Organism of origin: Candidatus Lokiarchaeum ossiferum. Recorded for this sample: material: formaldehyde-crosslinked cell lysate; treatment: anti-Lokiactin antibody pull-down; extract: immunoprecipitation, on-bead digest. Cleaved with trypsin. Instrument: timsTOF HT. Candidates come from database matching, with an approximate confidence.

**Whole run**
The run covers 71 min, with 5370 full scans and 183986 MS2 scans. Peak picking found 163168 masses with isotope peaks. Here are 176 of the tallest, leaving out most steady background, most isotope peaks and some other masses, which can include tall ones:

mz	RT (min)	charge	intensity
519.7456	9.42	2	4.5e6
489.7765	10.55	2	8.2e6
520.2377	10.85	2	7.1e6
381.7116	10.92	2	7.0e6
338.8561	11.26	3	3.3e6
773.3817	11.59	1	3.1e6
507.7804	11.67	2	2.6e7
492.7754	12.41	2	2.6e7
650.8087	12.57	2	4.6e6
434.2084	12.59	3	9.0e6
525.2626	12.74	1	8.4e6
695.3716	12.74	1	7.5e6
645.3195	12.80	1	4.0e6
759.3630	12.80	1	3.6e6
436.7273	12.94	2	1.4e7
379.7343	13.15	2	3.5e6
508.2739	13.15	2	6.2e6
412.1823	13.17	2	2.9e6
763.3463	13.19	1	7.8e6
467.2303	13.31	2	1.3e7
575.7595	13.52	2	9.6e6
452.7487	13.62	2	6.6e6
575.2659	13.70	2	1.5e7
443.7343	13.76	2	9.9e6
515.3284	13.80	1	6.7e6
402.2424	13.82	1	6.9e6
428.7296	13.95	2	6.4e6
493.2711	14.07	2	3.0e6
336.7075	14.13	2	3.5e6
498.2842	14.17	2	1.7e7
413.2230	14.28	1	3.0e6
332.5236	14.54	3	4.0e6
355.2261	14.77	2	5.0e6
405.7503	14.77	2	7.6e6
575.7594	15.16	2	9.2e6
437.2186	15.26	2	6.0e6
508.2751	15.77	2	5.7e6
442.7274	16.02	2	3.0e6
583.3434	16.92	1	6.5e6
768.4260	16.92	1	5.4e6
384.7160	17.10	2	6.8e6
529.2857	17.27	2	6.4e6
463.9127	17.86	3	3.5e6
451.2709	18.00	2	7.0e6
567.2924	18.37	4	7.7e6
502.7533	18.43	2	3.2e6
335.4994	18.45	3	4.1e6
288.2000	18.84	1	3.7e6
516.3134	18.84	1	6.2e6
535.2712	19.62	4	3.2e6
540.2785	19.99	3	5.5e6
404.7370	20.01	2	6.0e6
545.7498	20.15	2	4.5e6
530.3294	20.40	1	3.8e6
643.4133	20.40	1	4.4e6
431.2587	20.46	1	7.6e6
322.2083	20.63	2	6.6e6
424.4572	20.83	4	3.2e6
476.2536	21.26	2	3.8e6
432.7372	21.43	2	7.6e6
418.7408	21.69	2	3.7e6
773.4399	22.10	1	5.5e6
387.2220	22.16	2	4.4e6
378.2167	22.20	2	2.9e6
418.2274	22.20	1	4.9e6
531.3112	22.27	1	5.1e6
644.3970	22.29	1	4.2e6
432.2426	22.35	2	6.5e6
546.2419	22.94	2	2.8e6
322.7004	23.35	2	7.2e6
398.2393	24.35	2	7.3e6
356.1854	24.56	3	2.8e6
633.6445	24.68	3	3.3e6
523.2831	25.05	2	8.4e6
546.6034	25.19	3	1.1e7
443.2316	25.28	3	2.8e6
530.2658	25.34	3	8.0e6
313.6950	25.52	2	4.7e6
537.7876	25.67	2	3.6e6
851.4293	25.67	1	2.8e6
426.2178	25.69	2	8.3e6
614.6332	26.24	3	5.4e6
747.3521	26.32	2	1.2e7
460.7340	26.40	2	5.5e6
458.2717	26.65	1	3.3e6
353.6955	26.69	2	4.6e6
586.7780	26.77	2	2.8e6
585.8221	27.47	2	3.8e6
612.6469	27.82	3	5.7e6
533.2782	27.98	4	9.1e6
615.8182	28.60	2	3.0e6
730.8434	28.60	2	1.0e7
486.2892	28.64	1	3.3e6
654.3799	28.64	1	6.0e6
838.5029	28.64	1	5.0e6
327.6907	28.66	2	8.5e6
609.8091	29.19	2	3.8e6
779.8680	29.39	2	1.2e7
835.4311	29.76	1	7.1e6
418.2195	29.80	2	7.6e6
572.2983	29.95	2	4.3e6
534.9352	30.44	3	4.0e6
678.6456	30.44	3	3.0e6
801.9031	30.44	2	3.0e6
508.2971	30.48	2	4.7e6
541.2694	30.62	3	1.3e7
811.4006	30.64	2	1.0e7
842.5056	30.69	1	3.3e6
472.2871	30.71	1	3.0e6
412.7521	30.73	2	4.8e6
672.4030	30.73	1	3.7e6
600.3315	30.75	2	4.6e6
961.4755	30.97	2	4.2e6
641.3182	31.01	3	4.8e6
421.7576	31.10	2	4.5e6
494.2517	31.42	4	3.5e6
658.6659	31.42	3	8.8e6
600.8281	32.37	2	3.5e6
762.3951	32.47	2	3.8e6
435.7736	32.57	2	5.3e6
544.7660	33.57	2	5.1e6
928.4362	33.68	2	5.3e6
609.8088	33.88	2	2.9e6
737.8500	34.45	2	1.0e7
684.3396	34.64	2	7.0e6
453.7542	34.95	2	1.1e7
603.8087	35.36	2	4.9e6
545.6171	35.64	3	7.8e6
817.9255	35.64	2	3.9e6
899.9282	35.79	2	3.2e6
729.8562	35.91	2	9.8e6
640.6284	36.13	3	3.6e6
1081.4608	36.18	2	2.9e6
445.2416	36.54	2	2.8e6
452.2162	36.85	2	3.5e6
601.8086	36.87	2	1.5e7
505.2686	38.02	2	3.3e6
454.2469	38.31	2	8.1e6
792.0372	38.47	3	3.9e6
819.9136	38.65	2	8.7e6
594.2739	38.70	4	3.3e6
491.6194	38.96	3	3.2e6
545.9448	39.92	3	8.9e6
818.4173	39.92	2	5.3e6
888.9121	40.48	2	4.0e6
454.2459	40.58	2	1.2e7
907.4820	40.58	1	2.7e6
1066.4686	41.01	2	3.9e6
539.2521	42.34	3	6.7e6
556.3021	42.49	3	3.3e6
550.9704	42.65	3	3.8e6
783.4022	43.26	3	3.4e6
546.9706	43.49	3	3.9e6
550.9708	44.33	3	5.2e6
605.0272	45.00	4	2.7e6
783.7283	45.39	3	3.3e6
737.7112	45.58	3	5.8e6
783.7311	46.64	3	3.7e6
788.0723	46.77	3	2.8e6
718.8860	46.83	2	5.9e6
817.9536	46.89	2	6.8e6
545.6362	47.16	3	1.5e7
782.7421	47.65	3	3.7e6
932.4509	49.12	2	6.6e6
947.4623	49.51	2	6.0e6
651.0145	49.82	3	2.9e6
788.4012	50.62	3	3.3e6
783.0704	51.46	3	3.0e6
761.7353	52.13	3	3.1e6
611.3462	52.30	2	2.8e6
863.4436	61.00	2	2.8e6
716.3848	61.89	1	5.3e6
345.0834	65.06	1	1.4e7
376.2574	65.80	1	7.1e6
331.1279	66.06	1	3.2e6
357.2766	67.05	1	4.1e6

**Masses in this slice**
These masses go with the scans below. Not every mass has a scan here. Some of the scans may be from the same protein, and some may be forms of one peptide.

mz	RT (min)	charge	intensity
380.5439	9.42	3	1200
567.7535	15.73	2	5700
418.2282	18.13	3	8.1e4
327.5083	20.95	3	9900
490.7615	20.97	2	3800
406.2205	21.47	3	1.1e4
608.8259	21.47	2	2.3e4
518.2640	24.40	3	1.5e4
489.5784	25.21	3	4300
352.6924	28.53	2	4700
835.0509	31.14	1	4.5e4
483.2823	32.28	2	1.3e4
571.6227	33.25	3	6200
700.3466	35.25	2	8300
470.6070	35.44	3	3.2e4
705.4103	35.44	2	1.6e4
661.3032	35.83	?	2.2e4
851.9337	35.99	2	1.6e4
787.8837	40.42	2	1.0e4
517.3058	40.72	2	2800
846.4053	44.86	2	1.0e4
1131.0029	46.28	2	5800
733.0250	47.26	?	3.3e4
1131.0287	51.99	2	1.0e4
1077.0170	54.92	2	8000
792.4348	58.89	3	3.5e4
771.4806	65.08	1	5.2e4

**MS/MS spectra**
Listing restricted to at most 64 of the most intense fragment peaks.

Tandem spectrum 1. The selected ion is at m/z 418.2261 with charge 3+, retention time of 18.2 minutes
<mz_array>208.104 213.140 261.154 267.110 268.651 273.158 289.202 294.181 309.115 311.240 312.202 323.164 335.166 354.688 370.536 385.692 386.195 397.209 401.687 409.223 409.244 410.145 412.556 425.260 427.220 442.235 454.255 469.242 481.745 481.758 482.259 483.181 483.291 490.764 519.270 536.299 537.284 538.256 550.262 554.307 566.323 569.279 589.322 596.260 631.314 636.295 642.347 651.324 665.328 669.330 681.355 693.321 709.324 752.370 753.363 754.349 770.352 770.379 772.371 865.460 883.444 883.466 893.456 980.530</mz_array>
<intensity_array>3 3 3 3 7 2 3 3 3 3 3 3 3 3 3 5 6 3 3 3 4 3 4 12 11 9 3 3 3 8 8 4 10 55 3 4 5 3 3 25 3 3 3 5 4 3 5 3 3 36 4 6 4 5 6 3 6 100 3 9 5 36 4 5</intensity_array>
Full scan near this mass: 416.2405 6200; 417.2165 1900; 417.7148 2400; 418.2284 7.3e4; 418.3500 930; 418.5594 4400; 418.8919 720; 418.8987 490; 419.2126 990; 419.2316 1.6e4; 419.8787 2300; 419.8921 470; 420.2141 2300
Peak identities:
mz,ion
425.260,y3 +HIR
554.307,y4 +E
669.330,y5 +D
335.166,y5^2
770.379,y6 +T
385.692,y6^2
883.466,y7 +L
442.235,y7^2
980.530,y8 +P
490.764,y8^2
273.158,b3 +GSK
483.291,b5 +PL
536.299,y4-18
537.284,y4-17
268.651,y4-18^2
651.324,y5-18
752.370,y6-18
753.363,y6-17
865.460,y7-18
481.758,y8-18^2
589.322,y10-18^2
566.323,b6-18
681.355,b7-18
412.556,precursor-17^3
267.110,int(EH)
427.220,int(PLTD)
483.181,int(TDEH)
693.321,int(PLTDEH)
482.259,y8-18^2 M+1
Plausible peptides:
  GSKPLTDEHIR: 0.99

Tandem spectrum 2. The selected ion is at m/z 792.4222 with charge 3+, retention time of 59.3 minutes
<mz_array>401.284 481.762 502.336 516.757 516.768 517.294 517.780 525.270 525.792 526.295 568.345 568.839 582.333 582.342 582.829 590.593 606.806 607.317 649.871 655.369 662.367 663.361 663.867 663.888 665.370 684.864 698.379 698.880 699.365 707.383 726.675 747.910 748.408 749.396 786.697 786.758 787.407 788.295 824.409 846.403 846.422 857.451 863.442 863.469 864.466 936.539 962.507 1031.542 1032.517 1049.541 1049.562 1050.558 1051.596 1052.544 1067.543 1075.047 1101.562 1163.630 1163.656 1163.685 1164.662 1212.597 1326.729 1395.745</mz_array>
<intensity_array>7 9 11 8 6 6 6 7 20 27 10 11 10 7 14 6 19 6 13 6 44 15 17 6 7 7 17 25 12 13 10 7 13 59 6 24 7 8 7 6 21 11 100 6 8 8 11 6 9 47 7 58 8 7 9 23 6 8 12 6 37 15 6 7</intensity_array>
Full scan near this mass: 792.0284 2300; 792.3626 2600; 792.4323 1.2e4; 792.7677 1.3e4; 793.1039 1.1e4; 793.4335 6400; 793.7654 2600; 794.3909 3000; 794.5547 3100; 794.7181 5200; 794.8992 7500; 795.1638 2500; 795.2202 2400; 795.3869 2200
Peak identities:
mz,ion
401.284,y3 +LLR
502.336,y4 +T
662.367,y5 +C[+57.0215]
749.396,y6 +S
863.442,y7 +N
962.507,y8 +V
481.762,y8^2
1049.541,y9 +S
525.270,y9^2
1212.597,y10 +Y
606.806,y10^2
1075.047,y18^2
936.539,b8
525.792,b9^2 +N
1163.656,b10 +L
582.333,b10^2
1326.729,b11 +Y
663.867,b11^2
707.383,b12^2 +S
857.451,b15^2 +VNS
846.422,y7-17
1031.542,y9-18
1032.517,y9-17
516.757,y9-17^2
1395.745,b12-18
698.379,b12-18^2
698.880,b12-17^2
747.910,b13-18^2
748.408,b13-17^2
786.758,precursor-17^3
582.829,b10^2 M+1
Plausible peptides:
  ILNTLHLMNLYSVNSC[+57.0215]TLLR: 0.99

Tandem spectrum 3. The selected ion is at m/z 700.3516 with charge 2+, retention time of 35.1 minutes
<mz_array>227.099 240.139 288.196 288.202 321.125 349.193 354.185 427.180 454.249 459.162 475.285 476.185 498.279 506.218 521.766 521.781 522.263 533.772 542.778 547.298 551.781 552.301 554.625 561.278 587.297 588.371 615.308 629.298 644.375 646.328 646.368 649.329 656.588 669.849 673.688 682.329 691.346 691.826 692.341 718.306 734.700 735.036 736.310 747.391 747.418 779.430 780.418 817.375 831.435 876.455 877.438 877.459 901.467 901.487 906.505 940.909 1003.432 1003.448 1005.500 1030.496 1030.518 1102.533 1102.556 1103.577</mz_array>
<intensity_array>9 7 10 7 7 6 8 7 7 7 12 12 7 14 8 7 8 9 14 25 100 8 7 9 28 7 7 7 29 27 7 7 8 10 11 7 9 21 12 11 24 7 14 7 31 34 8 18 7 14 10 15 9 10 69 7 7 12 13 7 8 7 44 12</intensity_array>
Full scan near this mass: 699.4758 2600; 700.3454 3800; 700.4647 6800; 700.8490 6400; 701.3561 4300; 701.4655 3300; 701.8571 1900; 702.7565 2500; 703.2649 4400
Peak identities:
mz,ion
288.202,y2 +IR
547.298,y4 +C[+57.0215]V
646.368,y5 +V
747.418,y6 +T
876.455,y7 +E
1005.500,y8 +E
1102.556,y9 +P
551.781,y9^2
587.297,y10^2 +A
227.099,b2 +EP
542.778,y9-18^2
506.218,b5-18
736.310,b7-18
691.346,precursor-18^2
691.826,precursor-17^2
427.180,int(APEE)
877.459,y7 M+1
Plausible peptides:
  EPAPEETVC[+57.0215]VIR: 0.99

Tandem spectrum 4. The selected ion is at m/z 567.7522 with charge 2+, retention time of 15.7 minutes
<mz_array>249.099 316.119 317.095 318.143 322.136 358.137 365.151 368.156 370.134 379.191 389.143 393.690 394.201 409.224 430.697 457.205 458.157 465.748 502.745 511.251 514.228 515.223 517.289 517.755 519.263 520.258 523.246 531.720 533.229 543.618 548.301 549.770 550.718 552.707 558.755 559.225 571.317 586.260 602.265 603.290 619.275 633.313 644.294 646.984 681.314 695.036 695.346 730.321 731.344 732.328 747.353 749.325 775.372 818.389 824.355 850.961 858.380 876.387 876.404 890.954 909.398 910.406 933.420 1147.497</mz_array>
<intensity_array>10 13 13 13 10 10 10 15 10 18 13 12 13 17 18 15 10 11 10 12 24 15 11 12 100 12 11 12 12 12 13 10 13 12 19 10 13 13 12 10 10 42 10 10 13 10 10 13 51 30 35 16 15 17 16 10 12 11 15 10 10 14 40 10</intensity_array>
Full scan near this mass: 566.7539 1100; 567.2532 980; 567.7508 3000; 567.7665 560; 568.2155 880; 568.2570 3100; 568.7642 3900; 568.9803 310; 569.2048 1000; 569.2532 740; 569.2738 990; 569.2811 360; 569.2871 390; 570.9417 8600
Peak identities:
mz,ion
633.313,y5
747.353,y6 +N
818.389,y7 +A
933.420,y8 +D
730.321,y6-17
370.134,b4-18
558.755,precursor-18^2
Plausible peptides:
  NSDANAC[+57.0215]LNR: 0.90

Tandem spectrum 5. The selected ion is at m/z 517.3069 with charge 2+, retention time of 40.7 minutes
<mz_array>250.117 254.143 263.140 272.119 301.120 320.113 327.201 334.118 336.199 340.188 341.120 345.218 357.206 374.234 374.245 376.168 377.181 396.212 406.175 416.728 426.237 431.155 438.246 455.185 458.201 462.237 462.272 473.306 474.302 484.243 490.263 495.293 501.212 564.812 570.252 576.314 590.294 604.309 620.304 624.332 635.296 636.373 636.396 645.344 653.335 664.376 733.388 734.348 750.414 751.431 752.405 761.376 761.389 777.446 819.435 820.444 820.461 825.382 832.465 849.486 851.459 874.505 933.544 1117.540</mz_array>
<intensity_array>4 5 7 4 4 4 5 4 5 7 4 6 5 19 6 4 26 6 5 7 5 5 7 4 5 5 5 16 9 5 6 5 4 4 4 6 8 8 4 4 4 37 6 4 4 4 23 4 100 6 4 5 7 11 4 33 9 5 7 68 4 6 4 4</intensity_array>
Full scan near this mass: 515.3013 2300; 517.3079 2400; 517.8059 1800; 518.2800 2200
Peak identities:
mz,ion
374.245,y3 +NLK
473.306,y4 +V
636.373,y5 +Y
750.414,y6 +N
849.486,y7 +V
733.388,y6-17
832.465,y7-17
416.728,y7-17^2
263.140,int(YV)
327.201,int(LVN)
377.181,int(VNY)
490.263,int(LVNY)
Plausible peptides:
  ALVNYVNLK: 0.99

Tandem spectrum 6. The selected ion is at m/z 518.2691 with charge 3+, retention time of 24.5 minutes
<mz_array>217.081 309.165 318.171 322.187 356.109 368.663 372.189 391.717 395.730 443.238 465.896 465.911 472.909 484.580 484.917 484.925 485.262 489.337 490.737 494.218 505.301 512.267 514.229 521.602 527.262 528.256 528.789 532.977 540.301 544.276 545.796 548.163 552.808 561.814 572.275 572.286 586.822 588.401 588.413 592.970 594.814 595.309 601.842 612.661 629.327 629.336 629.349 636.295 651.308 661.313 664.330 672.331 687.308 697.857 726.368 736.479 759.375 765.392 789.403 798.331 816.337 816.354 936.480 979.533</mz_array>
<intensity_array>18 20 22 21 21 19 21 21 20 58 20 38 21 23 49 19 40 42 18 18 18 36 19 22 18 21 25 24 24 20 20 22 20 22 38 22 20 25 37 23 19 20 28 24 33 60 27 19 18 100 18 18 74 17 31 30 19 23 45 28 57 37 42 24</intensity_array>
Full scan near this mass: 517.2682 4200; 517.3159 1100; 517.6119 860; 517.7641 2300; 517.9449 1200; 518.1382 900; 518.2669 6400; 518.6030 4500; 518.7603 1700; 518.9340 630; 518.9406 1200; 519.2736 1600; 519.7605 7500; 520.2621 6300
Peak identities:
mz,ion
661.313,y5
789.403,y6 +K
936.480,y7 +F
629.336,y10^2 +AIH
697.857,y11^2 +H
726.368,y12^2 +G
484.580,y12^3
309.165,b6^2
512.267,precursor-18^3
Plausible peptides:
  TGHAIHFKEDELR: 0.99

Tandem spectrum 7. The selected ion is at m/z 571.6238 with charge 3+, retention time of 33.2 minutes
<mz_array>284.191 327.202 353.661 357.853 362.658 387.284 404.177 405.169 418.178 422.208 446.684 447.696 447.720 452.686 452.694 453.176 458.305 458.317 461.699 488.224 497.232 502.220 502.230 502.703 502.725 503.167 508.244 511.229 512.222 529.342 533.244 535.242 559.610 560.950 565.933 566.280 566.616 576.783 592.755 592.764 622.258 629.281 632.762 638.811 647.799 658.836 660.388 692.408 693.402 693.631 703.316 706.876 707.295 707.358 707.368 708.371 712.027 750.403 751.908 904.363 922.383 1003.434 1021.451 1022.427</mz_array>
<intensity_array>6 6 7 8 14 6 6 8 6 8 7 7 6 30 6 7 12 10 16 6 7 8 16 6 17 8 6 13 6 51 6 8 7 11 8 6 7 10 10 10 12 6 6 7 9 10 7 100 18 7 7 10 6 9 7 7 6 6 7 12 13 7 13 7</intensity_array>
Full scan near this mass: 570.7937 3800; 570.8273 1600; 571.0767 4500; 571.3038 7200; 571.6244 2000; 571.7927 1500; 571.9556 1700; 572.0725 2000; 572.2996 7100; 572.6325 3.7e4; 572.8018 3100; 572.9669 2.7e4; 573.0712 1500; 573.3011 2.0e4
Peak identities:
mz,ion
458.305,y4
529.342,y5 +A
692.408,y6 +Y
706.876,y13^2
535.242,b4
707.295,b6 +GD
418.178,b7^2 +Q
922.383,b8 +S
461.699,b8^2
1021.451,b9 +V
511.229,b9^2
592.755,b10^2 +Y
904.363,b8-18
452.686,b8-18^2
453.176,b8-17^2
1003.434,b9-18
502.220,b9-18^2
502.725,b9-17^2
622.258,int(PHGDQS)
Plausible peptides:
  YHPHGDQSVYAALVR: 0.99

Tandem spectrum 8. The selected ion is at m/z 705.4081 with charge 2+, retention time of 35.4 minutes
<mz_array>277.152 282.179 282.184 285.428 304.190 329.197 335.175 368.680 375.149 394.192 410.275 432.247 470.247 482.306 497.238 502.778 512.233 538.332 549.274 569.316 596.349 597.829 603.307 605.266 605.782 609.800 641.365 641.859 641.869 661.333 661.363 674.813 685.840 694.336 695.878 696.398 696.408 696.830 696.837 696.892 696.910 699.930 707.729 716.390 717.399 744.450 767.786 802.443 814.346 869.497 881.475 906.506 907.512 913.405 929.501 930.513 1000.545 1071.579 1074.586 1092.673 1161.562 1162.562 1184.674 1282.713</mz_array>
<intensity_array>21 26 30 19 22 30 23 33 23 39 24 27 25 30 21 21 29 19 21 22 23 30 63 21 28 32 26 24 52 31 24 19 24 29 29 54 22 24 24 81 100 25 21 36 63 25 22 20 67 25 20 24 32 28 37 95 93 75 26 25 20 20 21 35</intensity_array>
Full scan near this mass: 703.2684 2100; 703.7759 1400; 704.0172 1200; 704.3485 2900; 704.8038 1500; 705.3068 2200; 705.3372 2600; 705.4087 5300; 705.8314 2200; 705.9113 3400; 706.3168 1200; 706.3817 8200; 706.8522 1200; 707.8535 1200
Peak identities:
mz,ion
432.247,y4
603.307,y6 +GN
716.390,y7 +L
929.501,y10 +GGV
1000.545,y11 +A
1071.579,y12 +A
1184.674,y13 +I
641.365,y14^2 +P
410.275,b4
538.332,b6 +AG
696.408,precursor-18^2
696.892,precursor-17^2
282.179,int(PIA)
Plausible peptides:
  KPIAAGGVLGNIGDK: 0.99

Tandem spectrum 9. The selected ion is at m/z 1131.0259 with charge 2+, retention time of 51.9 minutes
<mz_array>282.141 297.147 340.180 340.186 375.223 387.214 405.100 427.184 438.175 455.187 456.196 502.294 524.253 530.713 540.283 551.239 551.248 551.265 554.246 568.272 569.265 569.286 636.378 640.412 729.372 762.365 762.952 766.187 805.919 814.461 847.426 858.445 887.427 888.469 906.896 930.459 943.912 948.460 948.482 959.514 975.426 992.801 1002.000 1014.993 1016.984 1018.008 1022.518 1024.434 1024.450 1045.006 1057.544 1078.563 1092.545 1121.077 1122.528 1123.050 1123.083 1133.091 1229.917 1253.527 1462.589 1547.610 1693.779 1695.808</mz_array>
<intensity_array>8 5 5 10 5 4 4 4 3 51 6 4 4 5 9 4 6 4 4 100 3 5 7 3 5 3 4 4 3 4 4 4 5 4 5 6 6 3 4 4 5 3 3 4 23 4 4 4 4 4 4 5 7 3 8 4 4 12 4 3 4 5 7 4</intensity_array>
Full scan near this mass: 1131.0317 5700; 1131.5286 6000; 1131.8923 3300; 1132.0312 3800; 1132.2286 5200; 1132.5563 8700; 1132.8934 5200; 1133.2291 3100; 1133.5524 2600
Peak identities:
mz,ion
375.223,y3 +IDK
1693.779,y15
1016.984,y18^2 +PEI
455.187,b4
568.272,b5 +I
551.248,b5-17
340.186,int(PEI)
Plausible peptides:
  NNPEIPEDDDITDASFIIDK: 0.90

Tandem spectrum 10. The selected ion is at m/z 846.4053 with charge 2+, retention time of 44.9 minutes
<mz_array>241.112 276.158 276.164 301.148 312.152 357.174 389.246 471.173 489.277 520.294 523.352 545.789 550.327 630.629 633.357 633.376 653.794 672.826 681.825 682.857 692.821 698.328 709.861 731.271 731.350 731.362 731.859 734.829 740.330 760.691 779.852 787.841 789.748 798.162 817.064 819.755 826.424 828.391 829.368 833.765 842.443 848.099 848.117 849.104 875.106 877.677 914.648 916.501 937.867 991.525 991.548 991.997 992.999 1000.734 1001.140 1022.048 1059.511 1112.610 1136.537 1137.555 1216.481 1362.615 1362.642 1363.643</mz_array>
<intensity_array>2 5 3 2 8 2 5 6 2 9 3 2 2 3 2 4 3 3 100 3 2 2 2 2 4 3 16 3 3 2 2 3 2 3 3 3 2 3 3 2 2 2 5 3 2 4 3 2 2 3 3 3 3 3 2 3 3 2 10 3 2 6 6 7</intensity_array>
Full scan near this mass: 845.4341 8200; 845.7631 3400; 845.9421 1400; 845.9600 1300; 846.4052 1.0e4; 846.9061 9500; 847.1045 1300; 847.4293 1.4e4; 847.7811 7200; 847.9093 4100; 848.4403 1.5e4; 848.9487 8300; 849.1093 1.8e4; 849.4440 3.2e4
Peak identities:
mz,ion
276.164,y2 +TR
389.246,y3 +I
520.294,y4 +M
633.376,y5 +I
1136.537,y9
1362.642,y11 +PE
681.825,y11^2
731.362,y12^2 +V
672.826,y11-18^2
312.152,b3-18
471.173,int(PEED)
1363.643,y11 M+1
Plausible peptides:
  ETVPEEDC[+57.0215]VIMITR: 0.99

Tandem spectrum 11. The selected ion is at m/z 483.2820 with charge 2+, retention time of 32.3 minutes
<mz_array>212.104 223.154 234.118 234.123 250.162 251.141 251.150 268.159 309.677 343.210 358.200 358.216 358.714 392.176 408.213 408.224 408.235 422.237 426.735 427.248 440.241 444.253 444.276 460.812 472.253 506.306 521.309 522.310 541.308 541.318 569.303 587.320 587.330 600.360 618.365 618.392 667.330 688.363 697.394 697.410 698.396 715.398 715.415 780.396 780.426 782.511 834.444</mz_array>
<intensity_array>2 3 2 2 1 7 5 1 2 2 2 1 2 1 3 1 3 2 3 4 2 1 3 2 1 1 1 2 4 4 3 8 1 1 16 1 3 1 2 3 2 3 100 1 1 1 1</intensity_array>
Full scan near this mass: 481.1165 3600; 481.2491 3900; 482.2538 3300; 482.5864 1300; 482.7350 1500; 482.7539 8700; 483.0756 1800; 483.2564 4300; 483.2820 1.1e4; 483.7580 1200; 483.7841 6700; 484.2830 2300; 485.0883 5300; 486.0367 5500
Peak identities:
mz,ion
408.224,y4
521.309,y5 +I
618.365,y6 +P
715.415,y7 +P
251.150,b2 +LH
427.248,b4-18
223.154,a2
422.237,int(PPIGG)
472.253,int(PIGGF)
Plausible peptides:
  LHPPIGGFK: 0.99

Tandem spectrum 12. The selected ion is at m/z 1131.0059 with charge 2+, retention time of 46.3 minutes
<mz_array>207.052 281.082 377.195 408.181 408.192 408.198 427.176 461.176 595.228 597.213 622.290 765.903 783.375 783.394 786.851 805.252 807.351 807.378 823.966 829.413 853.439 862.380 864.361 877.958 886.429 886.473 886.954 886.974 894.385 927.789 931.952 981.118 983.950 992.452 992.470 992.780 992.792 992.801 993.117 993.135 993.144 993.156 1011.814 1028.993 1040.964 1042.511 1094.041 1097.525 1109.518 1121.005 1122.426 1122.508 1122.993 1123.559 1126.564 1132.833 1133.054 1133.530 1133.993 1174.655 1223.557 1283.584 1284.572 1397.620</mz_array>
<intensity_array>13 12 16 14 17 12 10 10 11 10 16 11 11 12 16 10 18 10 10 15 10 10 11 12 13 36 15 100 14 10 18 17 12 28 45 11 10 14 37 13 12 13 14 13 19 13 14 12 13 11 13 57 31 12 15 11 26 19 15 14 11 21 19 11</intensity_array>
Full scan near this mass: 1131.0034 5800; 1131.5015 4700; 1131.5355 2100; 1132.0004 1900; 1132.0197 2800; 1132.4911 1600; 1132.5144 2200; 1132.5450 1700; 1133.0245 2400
Peak identities:
mz,ion
377.195,y3 +AMR
992.452,y10
1283.584,y13 +FGS
1397.620,y14 +N
983.950,y20^2
408.192,b3 +YML
622.290,b5 +VD
807.378,b7 +GQ
1040.964,y21-17^2
1122.508,precursor-17^2
Plausible peptides:
  YMLVDGQGNFGSVDGDSAAAMR: 0.90

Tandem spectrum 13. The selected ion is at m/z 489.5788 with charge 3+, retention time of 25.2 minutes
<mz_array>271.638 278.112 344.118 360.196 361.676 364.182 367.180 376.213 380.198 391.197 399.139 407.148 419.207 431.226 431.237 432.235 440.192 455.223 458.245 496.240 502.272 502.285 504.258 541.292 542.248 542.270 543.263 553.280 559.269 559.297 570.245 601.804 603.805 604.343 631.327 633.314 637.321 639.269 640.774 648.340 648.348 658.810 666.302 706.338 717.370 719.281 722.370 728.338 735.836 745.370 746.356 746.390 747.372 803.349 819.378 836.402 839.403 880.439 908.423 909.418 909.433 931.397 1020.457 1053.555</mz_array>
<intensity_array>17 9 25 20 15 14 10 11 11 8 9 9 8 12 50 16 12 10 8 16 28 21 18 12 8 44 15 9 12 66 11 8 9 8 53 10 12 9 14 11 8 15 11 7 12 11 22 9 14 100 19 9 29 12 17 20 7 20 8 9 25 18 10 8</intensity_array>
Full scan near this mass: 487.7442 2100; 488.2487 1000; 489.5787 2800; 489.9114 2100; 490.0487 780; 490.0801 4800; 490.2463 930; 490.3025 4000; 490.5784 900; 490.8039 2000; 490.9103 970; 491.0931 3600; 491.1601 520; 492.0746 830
Peak identities:
mz,ion
360.196,y3 +QGR
431.237,y4 +A
559.297,y5 +Q
722.370,y6 +Y
361.676,y6^2
836.402,y7 +N
502.285,b4
631.327,b5 +E
745.370,b6 +N
908.423,b7 +Y
542.270,y5-17
271.638,y5-17^2
819.378,y7-17
728.338,b6-17
364.182,b6-18^2
717.370,a6
880.439,a7
278.112,int(NY)
909.418,b7 M+1
Plausible peptides:
  RMTLENYQAQGR: 0.99

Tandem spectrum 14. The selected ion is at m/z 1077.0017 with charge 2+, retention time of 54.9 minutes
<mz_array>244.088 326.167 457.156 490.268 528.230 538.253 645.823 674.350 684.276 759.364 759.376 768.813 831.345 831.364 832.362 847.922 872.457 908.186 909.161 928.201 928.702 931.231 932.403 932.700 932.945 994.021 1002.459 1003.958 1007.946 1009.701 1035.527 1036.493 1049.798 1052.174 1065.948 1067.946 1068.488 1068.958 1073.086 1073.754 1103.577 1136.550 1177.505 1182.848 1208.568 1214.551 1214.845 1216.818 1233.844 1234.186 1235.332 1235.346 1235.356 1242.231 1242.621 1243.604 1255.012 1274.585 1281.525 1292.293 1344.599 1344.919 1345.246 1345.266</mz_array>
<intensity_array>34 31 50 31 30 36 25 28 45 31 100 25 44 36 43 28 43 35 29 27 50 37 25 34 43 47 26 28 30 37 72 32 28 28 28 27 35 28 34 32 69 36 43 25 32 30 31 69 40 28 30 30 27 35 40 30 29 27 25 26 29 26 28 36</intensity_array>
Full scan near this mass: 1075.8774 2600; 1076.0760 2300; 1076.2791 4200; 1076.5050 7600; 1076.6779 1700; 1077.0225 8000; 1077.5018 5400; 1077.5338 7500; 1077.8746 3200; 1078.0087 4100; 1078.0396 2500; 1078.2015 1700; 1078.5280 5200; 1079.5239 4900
Peak identities:
mz,ion
759.376,y6
872.457,y7 +I
1035.527,y8 +Y
457.156,b4
684.276,b6 +VQ
831.345,b7 +F
932.403,b8 +T
1281.525,b10 +WY
1068.488,precursor-17^2
Plausible peptides:
  DDPEVQFTWYINNEQVR: 0.80

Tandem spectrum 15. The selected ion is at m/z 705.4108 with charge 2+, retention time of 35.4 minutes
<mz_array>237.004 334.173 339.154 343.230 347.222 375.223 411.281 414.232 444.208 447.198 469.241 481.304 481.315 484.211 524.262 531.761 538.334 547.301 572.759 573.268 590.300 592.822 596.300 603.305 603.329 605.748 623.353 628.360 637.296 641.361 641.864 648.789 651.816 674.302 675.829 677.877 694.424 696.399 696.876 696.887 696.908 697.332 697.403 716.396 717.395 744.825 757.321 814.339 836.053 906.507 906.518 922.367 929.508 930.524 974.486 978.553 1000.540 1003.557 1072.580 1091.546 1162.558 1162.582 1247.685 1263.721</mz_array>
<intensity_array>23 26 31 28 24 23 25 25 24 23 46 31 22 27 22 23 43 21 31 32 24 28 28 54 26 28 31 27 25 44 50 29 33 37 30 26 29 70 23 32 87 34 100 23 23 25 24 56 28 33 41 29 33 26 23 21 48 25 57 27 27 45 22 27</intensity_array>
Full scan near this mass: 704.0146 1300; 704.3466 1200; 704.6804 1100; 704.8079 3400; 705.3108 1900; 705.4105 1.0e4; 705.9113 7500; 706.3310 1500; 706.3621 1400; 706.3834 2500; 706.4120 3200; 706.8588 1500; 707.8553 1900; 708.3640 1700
The same precursor as scan 8 and at about the same time. Shared peaks include scan 8's b6, y6, y7, y10, y11 and y14^2.
Peak identities:
mz,ion
603.305,y6
716.396,y7 +L
929.508,y10 +GGV
1000.540,y11 +A
641.361,y14^2 +PIA
481.315,b5
538.334,b6 +G
694.424,b8 +GV
1263.721,b14
414.232,y4-18
623.353,b14-18^2
696.399,precursor-18^2
696.887,precursor-17^2
641.864,y14^2 M+1
Plausible peptides:
  KPIAAGGVLGNIGDK: 0.99

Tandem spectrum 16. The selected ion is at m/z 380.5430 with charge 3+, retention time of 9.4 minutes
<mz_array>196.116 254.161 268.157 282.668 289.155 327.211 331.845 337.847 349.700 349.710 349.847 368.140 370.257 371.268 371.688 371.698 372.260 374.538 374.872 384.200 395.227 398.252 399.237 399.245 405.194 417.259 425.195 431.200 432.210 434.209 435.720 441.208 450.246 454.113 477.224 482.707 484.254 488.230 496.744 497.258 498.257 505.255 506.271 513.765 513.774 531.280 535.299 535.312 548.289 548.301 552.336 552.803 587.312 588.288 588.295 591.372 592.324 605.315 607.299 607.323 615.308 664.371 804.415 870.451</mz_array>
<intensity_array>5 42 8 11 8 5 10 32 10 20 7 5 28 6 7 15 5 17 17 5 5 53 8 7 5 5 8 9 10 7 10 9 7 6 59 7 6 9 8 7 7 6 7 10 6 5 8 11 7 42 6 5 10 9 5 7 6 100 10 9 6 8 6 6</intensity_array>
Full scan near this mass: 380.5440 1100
Peak identities:
mz,ion
417.259,y3 +NRK
548.301,y4 +M
605.315,y5 +G
371.688,y6^2 +H
870.451,y8 +GA
435.720,y8^2
513.774,y9^2 +R
327.211,b3 +IRG
398.252,b4 +A
535.312,b5 +H
268.157,b5^2
592.324,b6 +G
497.258,b9^2 +MNR
399.245,y3-18
531.280,y4-17
588.295,y5-17
505.255,y9-17^2
370.257,a4
374.538,precursor-18^3
374.872,precursor-17^3
Plausible peptides:
  IRGAHGMNRK: 0.99

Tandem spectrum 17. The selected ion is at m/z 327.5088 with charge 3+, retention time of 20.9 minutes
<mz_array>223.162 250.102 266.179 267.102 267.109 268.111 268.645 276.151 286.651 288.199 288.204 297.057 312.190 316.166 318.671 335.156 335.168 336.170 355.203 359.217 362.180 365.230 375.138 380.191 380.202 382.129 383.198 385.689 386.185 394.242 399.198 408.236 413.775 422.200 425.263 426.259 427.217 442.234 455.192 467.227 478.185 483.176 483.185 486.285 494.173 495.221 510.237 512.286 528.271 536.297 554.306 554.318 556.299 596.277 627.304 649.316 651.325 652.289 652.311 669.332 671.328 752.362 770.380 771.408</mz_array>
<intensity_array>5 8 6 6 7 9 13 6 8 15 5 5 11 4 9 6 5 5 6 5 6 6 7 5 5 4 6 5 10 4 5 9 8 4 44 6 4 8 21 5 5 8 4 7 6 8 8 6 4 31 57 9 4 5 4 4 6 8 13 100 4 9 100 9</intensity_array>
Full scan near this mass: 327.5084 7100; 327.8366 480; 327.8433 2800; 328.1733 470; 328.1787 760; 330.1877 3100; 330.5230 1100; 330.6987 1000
Relative to scan 1, the neutral mass is about 272.15 Da lighter. The peaks in common include scan 1's y3, y4, y5, y5^2, y6, y6^2 and y7^2.
Peak identities:
mz,ion
288.204,y2 +IR
425.263,y3 +H
554.306,y4 +E
669.332,y5 +D
335.168,y5^2
770.380,y6 +T
385.689,y6^2
442.234,y7^2 +L
312.190,b3 +PLT
427.217,b4 +D
408.236,y3-17
536.297,y4-18
651.325,y5-18
652.311,y5-17
752.362,y6-18
267.109,int(EH)
362.180,int(EHI-18)
380.191,int(EHI)
483.185,int(TDEH)
495.221,int(DEHI)
Plausible peptides:
  PLTDEHIR: 0.99

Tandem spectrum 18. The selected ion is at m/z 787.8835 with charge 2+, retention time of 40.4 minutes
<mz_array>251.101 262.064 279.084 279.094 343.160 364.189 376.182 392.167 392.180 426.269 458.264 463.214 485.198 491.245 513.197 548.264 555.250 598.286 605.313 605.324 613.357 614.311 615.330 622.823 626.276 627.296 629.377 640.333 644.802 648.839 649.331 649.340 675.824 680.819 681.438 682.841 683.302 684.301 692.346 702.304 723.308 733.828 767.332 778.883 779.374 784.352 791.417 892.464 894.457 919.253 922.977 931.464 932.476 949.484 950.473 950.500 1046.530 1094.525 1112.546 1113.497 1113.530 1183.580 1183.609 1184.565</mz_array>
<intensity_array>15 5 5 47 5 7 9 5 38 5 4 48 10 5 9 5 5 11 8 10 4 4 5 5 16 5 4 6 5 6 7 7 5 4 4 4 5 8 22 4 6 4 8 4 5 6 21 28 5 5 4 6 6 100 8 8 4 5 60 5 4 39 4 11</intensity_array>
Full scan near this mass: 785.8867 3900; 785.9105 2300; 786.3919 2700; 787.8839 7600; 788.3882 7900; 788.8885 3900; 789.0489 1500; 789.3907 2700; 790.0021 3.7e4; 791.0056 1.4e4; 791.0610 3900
Peak identities:
mz,ion
605.313,y5
692.346,y6 +S
791.417,y7 +V
892.464,y8 +T
949.484,y9 +G
1112.546,y10 +Y
1183.580,y11 +A
648.839,y12^2 +I
279.094,b2 +DY
392.180,b3 +I
463.214,b4 +A
626.276,b5 +Y
683.302,b6 +G
784.352,b7 +T
458.264,y4-18
931.464,y9-18
1094.525,y10-18
548.264,y10-17^2
640.333,y12-17^2
251.101,a2
364.189,a3
598.286,a5
778.883,precursor-18^2
779.374,precursor-17^2
649.340,y12^2 M+1
Plausible peptides:
  DYIAYGTVSEESLK: 0.99

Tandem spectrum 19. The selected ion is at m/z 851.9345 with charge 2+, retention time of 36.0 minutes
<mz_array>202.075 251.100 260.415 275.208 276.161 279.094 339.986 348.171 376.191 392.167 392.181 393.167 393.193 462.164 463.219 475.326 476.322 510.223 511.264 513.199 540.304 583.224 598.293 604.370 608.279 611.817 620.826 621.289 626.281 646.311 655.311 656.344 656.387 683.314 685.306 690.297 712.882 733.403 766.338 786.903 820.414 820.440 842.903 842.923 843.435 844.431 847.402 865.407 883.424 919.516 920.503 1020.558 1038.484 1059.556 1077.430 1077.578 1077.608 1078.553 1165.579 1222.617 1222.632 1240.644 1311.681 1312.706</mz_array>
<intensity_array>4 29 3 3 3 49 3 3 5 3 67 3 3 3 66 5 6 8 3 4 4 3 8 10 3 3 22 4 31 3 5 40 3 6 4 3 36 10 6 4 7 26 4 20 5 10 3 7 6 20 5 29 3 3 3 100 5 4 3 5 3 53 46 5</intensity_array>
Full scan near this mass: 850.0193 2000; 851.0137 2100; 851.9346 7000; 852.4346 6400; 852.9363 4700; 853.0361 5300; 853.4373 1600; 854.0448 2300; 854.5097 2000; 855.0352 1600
Against scan 18, the neutral mass is about 128.10 Da heavier. Shared peaks include scan 18's b2, b3, b4, b5 and b6. Shifted by that mass: that scan's y5 to 733.403 (y6 here), y6 to 820.440 (y7 here), y7 to 919.516 (y8 here), y8 to 1020.558 (y9 here), y9 to 1077.578 (y10 here).
Peak identities:
mz,ion
275.208,y2 +KK
475.326,y4 +SL
604.370,y5 +E
733.403,y6 +E
820.440,y7 +S
919.516,y8 +V
1020.558,y9 +T
1077.578,y10 +G
1240.644,y11 +Y
620.826,y11^2
1311.681,y12 +A
656.344,y12^2
712.882,y13^2 +I
279.094,b2 +DY
392.181,b3 +I
463.219,b4 +A
626.281,b5 +Y
683.314,b6 +G
883.424,b8 +TV
1059.556,y10-18
1222.632,y11-18
611.817,y11-18^2
608.279,b5-18
766.338,b7-18
865.407,b8-18
251.100,a2
655.311,a6
842.923,precursor-18^2
Plausible peptides:
  DYIAYGTVSEESLKK: 0.99

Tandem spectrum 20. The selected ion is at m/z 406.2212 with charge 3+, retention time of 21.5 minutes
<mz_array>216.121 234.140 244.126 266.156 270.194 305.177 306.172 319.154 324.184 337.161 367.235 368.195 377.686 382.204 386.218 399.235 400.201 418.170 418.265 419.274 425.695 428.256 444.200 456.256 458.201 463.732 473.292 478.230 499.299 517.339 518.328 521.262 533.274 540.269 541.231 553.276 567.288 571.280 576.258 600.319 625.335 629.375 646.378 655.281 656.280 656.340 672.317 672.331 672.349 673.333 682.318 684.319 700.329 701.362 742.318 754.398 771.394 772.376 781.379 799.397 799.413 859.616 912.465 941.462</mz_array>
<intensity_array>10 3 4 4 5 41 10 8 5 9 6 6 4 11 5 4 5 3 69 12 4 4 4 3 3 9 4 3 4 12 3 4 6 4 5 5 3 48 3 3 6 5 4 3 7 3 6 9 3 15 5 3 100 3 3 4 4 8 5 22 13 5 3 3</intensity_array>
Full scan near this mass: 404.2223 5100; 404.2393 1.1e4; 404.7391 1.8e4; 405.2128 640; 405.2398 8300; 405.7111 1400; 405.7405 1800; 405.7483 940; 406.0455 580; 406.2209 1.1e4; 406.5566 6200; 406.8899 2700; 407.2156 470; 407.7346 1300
Peak identities:
mz,ion
305.177,y3 +ASK
418.265,y4 +I
517.339,y5 +V
646.378,y6 +E
270.194,b2 +LR
399.235,b3 +E
456.256,b4 +G
571.280,b5 +D
700.329,b6 +E
799.397,b7 +V
400.201,b7^2
912.465,b8 +I
382.204,b3-17
553.276,b5-18
682.318,b6-18
781.379,b7-18
672.331,a6
458.201,int(REGD)
Plausible peptides:
  LREGDEVIASK: 0.99

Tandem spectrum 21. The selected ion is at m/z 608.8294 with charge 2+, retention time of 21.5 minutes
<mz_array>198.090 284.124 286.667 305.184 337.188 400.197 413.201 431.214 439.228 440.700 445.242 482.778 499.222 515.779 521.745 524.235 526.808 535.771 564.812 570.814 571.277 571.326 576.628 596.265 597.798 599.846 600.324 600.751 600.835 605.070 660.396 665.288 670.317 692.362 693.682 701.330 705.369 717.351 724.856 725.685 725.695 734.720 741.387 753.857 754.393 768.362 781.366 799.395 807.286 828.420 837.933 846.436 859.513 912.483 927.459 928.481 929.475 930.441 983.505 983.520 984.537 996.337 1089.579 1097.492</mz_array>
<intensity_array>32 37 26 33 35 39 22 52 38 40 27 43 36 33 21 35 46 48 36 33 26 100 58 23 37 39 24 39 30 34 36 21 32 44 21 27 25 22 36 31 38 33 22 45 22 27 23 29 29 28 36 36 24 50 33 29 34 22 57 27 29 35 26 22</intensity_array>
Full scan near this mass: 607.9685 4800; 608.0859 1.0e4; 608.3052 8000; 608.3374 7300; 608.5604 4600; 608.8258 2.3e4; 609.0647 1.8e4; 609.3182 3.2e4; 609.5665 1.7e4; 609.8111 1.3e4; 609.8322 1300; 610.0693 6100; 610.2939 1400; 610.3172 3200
Same neutral mass as scan 20, in a different charge state and at about the same time. The peaks in common include scan 20's b5, b7, b7^2, b8 and y3.
Peak identities:
mz,ion
305.184,y3 +ASK
571.277,b5
799.395,b7 +EV
400.197,b7^2
912.483,b8 +I
983.520,b9 +A
535.771,b10^2 +S
929.475,y9-18
930.441,y9-17
439.228,b4-17
600.324,precursor-17^2
Plausible peptides:
  LREGDEVIASK: 0.95

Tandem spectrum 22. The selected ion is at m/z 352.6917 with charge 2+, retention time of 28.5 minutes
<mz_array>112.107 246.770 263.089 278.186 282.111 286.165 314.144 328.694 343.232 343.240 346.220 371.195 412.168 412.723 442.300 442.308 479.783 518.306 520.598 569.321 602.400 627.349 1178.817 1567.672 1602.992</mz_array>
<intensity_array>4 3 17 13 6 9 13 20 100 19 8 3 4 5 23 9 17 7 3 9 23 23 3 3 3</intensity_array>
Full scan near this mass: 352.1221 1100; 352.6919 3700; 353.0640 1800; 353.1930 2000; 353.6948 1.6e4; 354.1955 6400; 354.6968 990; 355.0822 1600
Peak identities: -
Plausible peptides: not identified

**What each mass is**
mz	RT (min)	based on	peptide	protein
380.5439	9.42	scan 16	IRGAHGMNRK	rpl30
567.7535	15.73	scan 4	NSDANAC[+57.0215]LNR	DNA topoisomerase (ATP-hydrolyzing) (A0ABY6HXQ4)
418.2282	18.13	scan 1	GSKPLTDEHIR	rpl30
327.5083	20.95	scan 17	PLTDEHIR	rpl30
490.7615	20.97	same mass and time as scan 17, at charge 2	PLTDEHIR	rpl30
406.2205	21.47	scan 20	LREGDEVIASK	DNA topoisomerase (ATP-hydrolyzing) (A0ABY6HXQ4)
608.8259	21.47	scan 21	LREGDEVIASK	DNA topoisomerase (ATP-hydrolyzing) (A0ABY6HXQ4)
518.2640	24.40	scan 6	TGHAIHFKEDELR	DNA topoisomerase (ATP-hydrolyzing) (A0ABY6HXQ4)
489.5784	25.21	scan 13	RMTLENYQAQGR	DNA topoisomerase (ATP-hydrolyzing) (A0ABY6HXQ4)
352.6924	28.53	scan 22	unlabelled	-
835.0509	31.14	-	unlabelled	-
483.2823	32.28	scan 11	LHPPIGGFK	rpl30
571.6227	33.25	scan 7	YHPHGDQSVYAALVR	DNA topoisomerase (ATP-hydrolyzing) (A0ABY6HXQ4)
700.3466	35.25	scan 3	EPAPEETVC[+57.0215]VIR	rpl30
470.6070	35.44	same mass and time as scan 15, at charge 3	KPIAAGGVLGNIGDK	rpl30
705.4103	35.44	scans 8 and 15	KPIAAGGVLGNIGDK	rpl30
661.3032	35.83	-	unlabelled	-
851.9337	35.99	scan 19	DYIAYGTVSEESLKK	rpl30
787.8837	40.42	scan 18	DYIAYGTVSEESLK	rpl30
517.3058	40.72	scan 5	ALVNYVNLK	DNA topoisomerase (ATP-hydrolyzing) (A0ABY6HXQ4)
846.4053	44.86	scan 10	ETVPEEDC[+57.0215]VIMITR	DNA topoisomerase (ATP-hydrolyzing) (A0ABY6HXQ4)
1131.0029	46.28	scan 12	YMLVDGQGNFGSVDGDSAAAMR	DNA topoisomerase (ATP-hydrolyzing) (A0ABY6HXQ4)
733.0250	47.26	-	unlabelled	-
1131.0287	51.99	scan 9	NNPEIPEDDDITDASFIIDK	DNA topoisomerase (ATP-hydrolyzing) (A0ABY6HXQ4)
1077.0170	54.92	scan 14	DDPEVQFTWYINNEQVR (uncertain)	-
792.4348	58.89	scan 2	ILNTLHLMNLYSVNSC[+57.0215]TLLR	rpl30
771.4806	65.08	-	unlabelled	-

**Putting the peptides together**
- Scans 1, 2, 3, 8, 11, 15, 16, 17, 18 and 19: 9 peptides of Large ribosomal subunit protein uL30 (rpl30, A0ABY6HWQ2). These scans cover residues 22-63, 77-91, 101-111, 145-153 and 158-172 of its 181 residues.
- Scans 4, 5, 6, 7, 9, 10, 12, 13, 20 and 21: 9 peptides of DNA topoisomerase (ATP-hydrolyzing) (NEF87_004585, A0ABY6HXQ4). These scans cover residues 10-29, 95-109, 118-139, 331-340, 523-536, 542-553, 609-617, 691-703 and 768-778 of its 861 residues.